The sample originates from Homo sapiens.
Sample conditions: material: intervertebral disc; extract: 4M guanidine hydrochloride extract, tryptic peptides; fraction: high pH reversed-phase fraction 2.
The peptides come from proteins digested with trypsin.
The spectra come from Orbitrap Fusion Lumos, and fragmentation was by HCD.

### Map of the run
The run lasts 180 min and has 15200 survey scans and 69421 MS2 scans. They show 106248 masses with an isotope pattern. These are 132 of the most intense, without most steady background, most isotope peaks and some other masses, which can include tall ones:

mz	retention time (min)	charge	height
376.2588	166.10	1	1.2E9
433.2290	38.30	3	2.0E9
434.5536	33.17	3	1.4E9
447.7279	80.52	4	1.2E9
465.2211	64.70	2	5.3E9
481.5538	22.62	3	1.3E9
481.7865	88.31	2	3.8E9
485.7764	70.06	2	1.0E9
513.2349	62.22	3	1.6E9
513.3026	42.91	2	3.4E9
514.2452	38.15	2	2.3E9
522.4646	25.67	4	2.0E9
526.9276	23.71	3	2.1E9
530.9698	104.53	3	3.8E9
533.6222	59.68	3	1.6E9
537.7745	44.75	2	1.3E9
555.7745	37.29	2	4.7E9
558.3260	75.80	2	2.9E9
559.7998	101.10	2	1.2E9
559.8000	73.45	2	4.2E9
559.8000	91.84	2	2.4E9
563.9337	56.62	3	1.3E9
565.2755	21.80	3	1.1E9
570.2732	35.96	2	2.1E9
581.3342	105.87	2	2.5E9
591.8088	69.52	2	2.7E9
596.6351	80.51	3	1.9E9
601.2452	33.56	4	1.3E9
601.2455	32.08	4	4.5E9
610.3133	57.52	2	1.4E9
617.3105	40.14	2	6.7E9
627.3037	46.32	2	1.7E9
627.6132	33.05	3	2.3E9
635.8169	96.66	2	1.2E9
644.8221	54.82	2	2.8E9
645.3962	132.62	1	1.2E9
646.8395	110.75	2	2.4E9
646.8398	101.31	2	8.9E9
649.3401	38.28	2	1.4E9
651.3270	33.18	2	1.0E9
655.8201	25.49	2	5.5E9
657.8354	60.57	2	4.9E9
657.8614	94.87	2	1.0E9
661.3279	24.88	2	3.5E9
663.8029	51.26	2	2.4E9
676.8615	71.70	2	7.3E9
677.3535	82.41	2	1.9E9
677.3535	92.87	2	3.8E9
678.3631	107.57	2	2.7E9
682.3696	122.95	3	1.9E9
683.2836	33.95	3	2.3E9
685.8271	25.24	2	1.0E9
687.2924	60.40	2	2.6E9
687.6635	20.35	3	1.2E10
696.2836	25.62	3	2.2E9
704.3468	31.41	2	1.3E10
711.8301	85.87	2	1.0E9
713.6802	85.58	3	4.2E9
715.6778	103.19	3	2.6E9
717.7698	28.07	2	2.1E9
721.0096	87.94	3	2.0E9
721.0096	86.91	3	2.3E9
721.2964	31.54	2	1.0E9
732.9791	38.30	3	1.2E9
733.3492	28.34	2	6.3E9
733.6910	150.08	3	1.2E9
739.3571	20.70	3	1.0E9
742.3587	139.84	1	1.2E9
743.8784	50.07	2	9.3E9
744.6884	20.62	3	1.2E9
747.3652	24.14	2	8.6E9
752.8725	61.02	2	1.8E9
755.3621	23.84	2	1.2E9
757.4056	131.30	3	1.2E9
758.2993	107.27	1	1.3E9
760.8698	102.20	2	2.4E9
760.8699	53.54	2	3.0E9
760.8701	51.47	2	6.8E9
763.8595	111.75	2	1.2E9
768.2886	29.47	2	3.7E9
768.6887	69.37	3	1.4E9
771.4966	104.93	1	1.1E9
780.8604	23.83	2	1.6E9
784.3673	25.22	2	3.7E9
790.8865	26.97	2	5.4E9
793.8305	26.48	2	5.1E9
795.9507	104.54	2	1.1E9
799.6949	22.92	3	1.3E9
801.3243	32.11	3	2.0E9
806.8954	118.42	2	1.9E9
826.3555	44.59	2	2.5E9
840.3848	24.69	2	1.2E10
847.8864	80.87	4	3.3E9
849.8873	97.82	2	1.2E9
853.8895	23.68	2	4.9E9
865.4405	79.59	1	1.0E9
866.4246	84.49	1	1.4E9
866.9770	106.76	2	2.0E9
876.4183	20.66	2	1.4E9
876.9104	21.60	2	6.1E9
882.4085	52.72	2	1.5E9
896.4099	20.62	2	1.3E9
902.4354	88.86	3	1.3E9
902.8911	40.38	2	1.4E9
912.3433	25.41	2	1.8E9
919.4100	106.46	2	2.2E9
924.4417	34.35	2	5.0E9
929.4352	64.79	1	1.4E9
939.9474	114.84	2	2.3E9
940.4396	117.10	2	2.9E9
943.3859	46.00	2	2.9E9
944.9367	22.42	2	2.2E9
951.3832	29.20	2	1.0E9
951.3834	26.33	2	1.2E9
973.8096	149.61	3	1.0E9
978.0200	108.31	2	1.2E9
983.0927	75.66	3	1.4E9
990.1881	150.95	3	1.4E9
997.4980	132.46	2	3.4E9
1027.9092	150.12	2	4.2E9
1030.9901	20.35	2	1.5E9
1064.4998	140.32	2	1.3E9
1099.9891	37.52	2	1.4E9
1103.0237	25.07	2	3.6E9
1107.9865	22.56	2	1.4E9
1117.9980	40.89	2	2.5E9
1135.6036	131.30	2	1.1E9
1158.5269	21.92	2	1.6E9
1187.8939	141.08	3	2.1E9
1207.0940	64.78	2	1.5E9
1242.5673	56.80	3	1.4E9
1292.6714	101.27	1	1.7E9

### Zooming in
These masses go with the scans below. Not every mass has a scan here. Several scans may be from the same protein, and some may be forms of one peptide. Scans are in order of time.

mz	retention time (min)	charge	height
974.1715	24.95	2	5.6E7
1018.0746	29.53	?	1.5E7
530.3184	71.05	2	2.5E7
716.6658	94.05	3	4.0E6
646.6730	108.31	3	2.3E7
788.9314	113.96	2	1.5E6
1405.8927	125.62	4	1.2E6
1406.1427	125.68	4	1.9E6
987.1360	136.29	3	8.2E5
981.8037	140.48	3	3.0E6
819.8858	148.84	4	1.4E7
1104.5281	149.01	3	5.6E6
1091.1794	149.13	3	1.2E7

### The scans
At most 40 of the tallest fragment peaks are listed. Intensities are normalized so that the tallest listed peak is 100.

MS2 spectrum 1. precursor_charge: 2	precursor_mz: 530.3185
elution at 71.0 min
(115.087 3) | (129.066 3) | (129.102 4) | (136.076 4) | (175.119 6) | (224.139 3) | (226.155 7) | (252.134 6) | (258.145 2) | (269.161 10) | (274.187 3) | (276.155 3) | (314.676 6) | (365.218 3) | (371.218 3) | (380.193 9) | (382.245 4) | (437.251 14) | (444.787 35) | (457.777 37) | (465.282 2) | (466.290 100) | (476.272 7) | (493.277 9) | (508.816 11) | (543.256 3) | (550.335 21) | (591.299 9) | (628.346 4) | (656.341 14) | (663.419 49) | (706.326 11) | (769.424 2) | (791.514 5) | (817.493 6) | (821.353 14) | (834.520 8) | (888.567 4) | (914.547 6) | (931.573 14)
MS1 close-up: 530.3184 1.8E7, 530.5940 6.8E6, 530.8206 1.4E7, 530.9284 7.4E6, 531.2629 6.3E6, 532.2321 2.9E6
What it could be:
* GAPK[Carbamyl]LLYVR, probability 90%
What each peak is: y7++ at 466.290 | y5+ at 663.419 | y7-NH3++ at 457.777 | y4+ at 550.335 | y3+ at 437.251 | y7+ at 931.573 | int(PK[Carbamyl]) at 269.161 | b4-NH3+ at 380.193 | b5-NH3+ at 493.277 | y6+ at 834.520 | y6-NH3+ at 817.493 | y7-NH3+ at 914.547 | y1+ at 175.119 | int(PK[Carbamyl]L) at 382.245 | imm Y at 136.076 | b2+ at 129.066 | y2+ at 274.187 | b7-NH3+ at 769.424

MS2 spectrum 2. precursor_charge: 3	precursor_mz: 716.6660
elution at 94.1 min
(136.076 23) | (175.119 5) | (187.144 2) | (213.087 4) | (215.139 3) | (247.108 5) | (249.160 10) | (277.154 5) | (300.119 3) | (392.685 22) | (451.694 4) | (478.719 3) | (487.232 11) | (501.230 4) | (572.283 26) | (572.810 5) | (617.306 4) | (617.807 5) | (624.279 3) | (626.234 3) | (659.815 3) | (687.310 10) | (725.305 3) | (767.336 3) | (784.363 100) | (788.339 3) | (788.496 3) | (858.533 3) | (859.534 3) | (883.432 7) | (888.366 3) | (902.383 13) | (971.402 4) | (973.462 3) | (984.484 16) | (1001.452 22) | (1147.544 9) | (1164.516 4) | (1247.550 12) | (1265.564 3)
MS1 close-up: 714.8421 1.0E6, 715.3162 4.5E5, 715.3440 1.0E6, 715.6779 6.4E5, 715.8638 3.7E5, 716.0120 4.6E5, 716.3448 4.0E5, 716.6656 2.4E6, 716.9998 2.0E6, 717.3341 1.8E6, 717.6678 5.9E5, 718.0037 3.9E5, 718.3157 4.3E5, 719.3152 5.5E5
What it could be:
* LYMEHNNVYTVPDSYFR, probability 99%
What each peak is: y6+ at 784.363 | y4+ at 572.283 | imm Y at 136.076 | y6++ at 392.685 | b8+ at 1001.452 | y8+ at 984.484 | b7+ at 902.383 | b10-H2O+ at 1247.550 | y5+ at 687.310 | a2+ at 249.160 | y9+ at 1147.544 | y7+ at 883.432 | b2+ at 277.154 | y1+ at 175.119 | b9+ at 1164.516 | b8++ at 501.230 | int(PD) at 213.087 | b7++ at 451.694 | y6-NH3+ at 767.336 | int(PDS) at 300.119 | b10-H2O++ at 624.279 | a8+ at 973.462 | b6+ at 788.339 | b10+ at 1265.564

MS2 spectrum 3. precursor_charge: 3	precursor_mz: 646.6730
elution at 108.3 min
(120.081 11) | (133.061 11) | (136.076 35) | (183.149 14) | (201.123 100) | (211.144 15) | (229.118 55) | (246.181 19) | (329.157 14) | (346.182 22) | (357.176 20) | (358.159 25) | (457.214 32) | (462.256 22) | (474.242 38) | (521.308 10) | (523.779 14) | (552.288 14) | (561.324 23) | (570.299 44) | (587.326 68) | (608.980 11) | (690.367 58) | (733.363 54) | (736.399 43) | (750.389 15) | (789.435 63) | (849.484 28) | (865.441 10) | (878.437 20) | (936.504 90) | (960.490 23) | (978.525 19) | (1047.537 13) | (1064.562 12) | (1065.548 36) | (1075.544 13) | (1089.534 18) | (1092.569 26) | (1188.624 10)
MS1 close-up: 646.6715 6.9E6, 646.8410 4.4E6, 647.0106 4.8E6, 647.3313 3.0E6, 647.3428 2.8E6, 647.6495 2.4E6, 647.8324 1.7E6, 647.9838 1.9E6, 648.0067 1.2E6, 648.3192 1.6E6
What it could be: unassigned

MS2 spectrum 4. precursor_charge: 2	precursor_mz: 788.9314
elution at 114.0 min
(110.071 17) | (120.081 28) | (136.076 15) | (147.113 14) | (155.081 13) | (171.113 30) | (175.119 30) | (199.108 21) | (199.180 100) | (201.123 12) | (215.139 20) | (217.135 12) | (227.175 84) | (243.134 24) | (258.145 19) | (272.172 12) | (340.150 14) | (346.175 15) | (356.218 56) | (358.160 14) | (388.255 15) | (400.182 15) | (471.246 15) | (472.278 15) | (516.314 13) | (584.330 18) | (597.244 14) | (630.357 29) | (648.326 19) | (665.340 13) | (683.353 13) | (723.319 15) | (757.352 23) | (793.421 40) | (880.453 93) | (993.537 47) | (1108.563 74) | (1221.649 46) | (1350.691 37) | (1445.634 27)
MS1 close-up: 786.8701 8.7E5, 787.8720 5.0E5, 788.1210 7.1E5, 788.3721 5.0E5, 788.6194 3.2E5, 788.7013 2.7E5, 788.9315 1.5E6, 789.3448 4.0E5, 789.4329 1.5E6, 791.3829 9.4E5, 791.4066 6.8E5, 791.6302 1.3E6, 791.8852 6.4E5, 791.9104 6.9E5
What it could be:
* LLELDLSYNQLQK, probability 99%
What each peak is: a2+ at 199.180 | y7+ at 880.453 | b2+ at 227.175 | y9+ at 1108.563 | b3+ at 356.218 | y8+ at 993.537 | y10+ at 1221.649 | y6+ at 793.421 | y11+ at 1350.691 | y5+ at 630.357 | int(LE) at 243.134 | int(LE-CO) at 215.139 | y2-NH3+ at 258.145 | b5+ at 584.330 | y3+ at 388.255 | int(LELD) at 471.246 | imm Y at 136.076 | int(ELD) at 358.160 | int(ELD-H2O) at 340.150 | y1+ at 147.113 | y4+ at 516.314 | int(LS) at 201.123

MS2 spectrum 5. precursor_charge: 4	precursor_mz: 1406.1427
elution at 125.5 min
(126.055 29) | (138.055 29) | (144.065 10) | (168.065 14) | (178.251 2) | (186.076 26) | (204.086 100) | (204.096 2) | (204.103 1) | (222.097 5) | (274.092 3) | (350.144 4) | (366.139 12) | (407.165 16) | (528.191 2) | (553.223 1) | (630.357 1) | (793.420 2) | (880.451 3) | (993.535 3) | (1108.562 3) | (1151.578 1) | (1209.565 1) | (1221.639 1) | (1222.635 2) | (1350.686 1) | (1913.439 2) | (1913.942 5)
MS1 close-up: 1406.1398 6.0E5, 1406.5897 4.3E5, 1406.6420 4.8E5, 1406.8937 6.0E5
What it could be: no confident match

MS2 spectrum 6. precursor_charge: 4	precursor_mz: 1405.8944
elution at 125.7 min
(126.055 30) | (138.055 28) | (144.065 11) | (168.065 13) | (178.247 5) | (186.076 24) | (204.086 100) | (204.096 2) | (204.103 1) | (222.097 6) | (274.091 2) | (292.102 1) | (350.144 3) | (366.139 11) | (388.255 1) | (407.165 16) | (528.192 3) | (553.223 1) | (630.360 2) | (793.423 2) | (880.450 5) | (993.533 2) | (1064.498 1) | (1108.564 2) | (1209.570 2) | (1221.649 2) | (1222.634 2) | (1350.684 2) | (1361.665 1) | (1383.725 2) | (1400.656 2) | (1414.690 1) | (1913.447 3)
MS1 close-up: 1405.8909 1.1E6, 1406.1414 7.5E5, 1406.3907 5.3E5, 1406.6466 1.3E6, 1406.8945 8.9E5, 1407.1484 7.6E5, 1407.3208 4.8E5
What it could be: unidentified

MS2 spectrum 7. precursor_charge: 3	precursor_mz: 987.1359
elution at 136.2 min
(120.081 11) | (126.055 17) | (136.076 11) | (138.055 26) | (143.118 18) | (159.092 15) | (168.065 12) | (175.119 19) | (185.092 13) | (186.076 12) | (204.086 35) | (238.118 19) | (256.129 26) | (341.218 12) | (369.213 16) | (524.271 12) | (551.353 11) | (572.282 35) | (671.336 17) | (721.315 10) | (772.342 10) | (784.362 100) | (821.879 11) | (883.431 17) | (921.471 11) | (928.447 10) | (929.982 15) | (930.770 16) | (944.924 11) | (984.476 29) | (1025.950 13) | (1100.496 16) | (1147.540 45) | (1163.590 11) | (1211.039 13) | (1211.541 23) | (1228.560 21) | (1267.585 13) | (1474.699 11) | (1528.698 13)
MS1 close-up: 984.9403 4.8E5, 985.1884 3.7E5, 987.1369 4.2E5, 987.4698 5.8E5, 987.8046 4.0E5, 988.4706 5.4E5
Relative to scan 2, the neutral mass is about 811.41 Da heavier. Shared peaks include that scan's y1+, y4+, y6+, y7+, y8+ and y9+.
What it could be:
* GLPSALEQLYM[Oxidation]EHNNVYTVPDSYFR, probability 85%
* something unlisted, probability 15%
What each peak is: y6+ at 784.362 | y9+ at 1147.540 | y4+ at 572.282 | y8+ at 984.476 | int(PSA) at 256.129 | y19++ M+1 at 1211.541 | int(PSA-H2O) at 238.118 | y1+ at 175.119 | a2+ at 143.118 | y7+ at 883.431 | int(LPSA) at 369.213 | y16++ at 1025.950 | y19++ at 1211.039 | y20++ at 1267.585 | int(PS) at 185.092 | imm F at 120.081 | y12+ at 1474.699 | imm Y at 136.076

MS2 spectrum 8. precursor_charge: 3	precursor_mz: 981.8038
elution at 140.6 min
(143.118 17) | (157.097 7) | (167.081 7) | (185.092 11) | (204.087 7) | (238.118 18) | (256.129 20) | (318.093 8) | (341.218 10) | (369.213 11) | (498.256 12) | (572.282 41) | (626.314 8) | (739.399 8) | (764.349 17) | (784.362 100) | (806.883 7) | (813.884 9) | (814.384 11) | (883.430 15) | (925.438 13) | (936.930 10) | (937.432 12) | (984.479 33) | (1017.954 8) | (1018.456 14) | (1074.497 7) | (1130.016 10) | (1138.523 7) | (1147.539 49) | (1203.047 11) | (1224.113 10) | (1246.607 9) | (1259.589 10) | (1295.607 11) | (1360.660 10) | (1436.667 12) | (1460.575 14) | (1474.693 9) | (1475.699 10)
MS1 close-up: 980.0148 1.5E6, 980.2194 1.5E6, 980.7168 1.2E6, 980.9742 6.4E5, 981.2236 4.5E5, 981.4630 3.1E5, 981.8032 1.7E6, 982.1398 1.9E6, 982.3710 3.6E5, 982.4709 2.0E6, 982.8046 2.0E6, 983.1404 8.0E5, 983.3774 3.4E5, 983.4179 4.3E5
Compared with scan 7, the neutral mass is about 16.00 Da lighter. Shared peaks include scan 7's y4+, y6+, y7+, y8+, y9+ and y12+. Moved by the same mass, divided by the ion's charge: that scan's y16++ to 1017.954, y19++ to 1203.047, y20++ to 1259.589.
What it could be:
* GLPSALEQLYMEHNNVYTVPDSYFR, probability 99%
What each peak is: y6+ at 784.362 | y9+ at 1147.539 | y4+ at 572.282 | y8+ at 984.479 | int(PSA) at 256.129 | int(PSA-H2O) at 238.118 | a2+ at 143.118 | y7+ at 883.430 | y16++ M+1 at 1018.456 | int(PSALE) at 498.256 | int(LPSA) at 369.213 | y19++ at 1203.047 | int(PS) at 185.092 | y20++ at 1259.589 | y11+ at 1360.660 | y12+ M+1 at 1475.699 | y18-NH3++ at 1130.016 | y12+ at 1474.693 | y10+ at 1246.607 | y16++ at 1017.954 | int(PSALEQ) at 626.314 | y18++ at 1138.523 | y17++ at 1074.497 | int(PS-H2O) at 167.081 | int(PS-CO) at 157.097

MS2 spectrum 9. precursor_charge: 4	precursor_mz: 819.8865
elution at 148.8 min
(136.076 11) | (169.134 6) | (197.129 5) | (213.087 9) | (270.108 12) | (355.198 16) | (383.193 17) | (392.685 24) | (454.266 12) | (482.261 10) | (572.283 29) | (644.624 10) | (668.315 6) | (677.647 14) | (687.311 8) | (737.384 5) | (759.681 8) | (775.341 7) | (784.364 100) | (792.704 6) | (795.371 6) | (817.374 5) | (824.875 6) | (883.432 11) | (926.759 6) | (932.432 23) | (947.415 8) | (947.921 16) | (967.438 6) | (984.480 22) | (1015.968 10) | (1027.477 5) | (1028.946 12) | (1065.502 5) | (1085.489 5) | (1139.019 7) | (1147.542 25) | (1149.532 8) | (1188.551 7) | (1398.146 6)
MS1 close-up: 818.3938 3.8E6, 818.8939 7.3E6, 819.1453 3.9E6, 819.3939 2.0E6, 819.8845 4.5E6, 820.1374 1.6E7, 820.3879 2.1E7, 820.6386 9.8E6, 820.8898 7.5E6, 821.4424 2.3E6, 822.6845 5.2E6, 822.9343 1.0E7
Relative to scan 8, this peptide measures about 333.13 Da heavier. The peaks in common include scan 8's y4+, y6+, y7+, y8+ and y9+.
What it could be:
* VPDGLPSALEQLYMEHNNVYTVPDSYFR + a sodium ion in place of a proton (+21.982 Da) (site open), probability 90%
What each peak is: y6+ at 784.364 | y4+ at 572.283 | y9+ at 1147.542 | y6++ at 392.685 | y23+++ at 932.432 | y8+ at 984.480 | int(PDGL) at 383.193 | int(GLPS) at 355.198 | y15++ M+1 at 947.921 | y16++ at 1028.946 | int(PDG) at 270.108 | a5+ at 454.266 | imm Y at 136.076 | y7+ at 883.432 | b5+ at 482.261 | b18++ at 1015.968 | int(PD) at 213.087 | y15++ at 947.415 | y5+ at 687.311 | b21-H2O++ at 1188.551 | y23++ at 1398.146 | a2+ at 169.134 | b8+ at 737.384 | y17++ at 1085.489 | b2+ at 197.129 | b19++ at 1065.502 | y26+++ at 1027.477

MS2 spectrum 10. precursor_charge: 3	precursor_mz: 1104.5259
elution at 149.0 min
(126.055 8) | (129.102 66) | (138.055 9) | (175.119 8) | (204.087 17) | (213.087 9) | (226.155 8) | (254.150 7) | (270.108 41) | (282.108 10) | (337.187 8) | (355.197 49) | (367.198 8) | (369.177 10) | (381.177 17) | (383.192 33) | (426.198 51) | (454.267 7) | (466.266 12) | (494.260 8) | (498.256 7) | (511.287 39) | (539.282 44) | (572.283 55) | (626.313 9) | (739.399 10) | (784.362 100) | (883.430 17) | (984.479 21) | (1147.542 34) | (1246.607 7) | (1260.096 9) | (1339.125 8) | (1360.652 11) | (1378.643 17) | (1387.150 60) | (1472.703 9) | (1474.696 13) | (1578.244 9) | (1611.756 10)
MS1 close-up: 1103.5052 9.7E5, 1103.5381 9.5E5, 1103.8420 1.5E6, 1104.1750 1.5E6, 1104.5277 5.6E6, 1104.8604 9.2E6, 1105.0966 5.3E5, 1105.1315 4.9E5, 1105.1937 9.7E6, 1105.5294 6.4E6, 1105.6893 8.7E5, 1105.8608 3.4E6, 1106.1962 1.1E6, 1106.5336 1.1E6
Against scan 9, the neutral mass is about 35.04 Da heavier. Shared peaks include that scan's y4+, y6+, y7+, y8+ and y9+.
What it could be:
* [Carbamidomethyl]-VPDGLPSALEQLYMEHNNVYTVPDSYFR, probability 90%
What each peak is: y6+ at 784.362 | a1+ at 129.102 | y23++ at 1387.150 | y4+ at 572.283 | b4+ at 426.198 | int(GLPS) at 355.197 | b5+ at 539.282 | int(PDG) at 270.108 | a5+ at 511.287 | y9+ at 1147.542 | int(PDGL) at 383.192 | y8+ at 984.479 | y23-NH3++ at 1378.643 | y7+ at 883.430 | y12+ at 1474.696 | y11+ at 1360.652 | y13+ at 1611.756 | b3+ at 369.177 | int(PD) at 213.087 | int(PSALEQ) at 626.313 | y27++ at 1578.244 | a2+ at 226.155 | y1+ at 175.119 | b2+ at 254.150 | int(PSALE) at 498.256 | y10+ at 1246.607

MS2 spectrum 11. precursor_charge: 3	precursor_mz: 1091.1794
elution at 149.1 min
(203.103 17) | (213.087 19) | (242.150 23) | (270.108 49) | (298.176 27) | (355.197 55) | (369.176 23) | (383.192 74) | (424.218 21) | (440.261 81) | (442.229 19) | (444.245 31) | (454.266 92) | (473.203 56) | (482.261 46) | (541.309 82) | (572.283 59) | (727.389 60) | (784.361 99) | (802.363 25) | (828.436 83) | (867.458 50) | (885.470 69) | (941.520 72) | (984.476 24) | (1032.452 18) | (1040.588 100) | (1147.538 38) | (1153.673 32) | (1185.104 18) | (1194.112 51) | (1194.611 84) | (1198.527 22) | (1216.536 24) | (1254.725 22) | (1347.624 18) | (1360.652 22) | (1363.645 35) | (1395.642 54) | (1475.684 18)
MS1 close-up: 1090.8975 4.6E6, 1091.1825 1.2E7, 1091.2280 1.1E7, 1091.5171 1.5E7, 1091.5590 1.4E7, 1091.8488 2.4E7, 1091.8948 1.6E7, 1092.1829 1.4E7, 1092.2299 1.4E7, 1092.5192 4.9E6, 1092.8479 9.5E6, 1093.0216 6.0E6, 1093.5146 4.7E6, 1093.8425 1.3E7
Against scan 10, this peptide measures about 40.04 Da lighter. Shared peaks include that scan's y4+, y6+, y8+, y9+ and y11+.
What it could be:
* VPDGLPSALEQLYM[Oxidation]EHN[Deamidated]NVYTVPDSYFR, probability 70%
* VPDGLP[Oxidation]SALEQLYMEHN[Deamidated]NVYTVPDSYFR, probability 15%
* something unlisted, probability 15%
What each peak is (first sequence): y6+ at 784.361 | a5+ at 454.266 | int(PDGL) at 383.192 | y4+ at 572.283 | int(GLPS) at 355.197 | y23++ at 1395.642 | int(PDG) at 270.108 | b5+ at 482.261 | y9+ at 1147.538 | y23-CH4SO++ at 1363.645 | int(LPS) at 298.176 | y8+ at 984.476 | b4+ at 369.176 | y11+ at 1360.652 | int(ALEQ) at 442.229 | y12+ at 1475.684

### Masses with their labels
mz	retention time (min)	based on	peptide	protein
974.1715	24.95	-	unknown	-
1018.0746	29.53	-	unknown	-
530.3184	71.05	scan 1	GAPK[Carbamyl]LLYVR	FMOD
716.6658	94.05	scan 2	LYMEHNNVYTVPDSYFR	FMOD
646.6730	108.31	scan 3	unknown	-
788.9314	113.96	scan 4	LLELDLSYNQLQK	FMOD
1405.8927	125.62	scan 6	unknown	-
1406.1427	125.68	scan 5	unknown	-
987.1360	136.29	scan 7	GLPSALEQLYM[Oxidation]EHNNVYTVPDSYFR	FMOD
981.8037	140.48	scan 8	GLPSALEQLYMEHNNVYTVPDSYFR	FMOD
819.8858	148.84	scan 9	VPDGLPSALEQLYMEHNNVYTVPDSYFR + a sodium ion in place of a proton (+21.982 Da) (site open)	FMOD
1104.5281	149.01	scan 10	[Carbamidomethyl]-VPDGLPSALEQLYMEHNNVYTVPDSYFR	FMOD
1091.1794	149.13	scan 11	VPDGLPSALEQLYM[Oxidation]EHN[Deamidated]NVYTVPDSYFR (site uncertain)	FMOD

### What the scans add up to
- Scans 1, 2, 4, 7, 8, 9, 10 and 11: 5 peptides of Fibromodulin (FMOD, Q06828). These scans cover residues 238-274 and 295-307 of its 376 residues.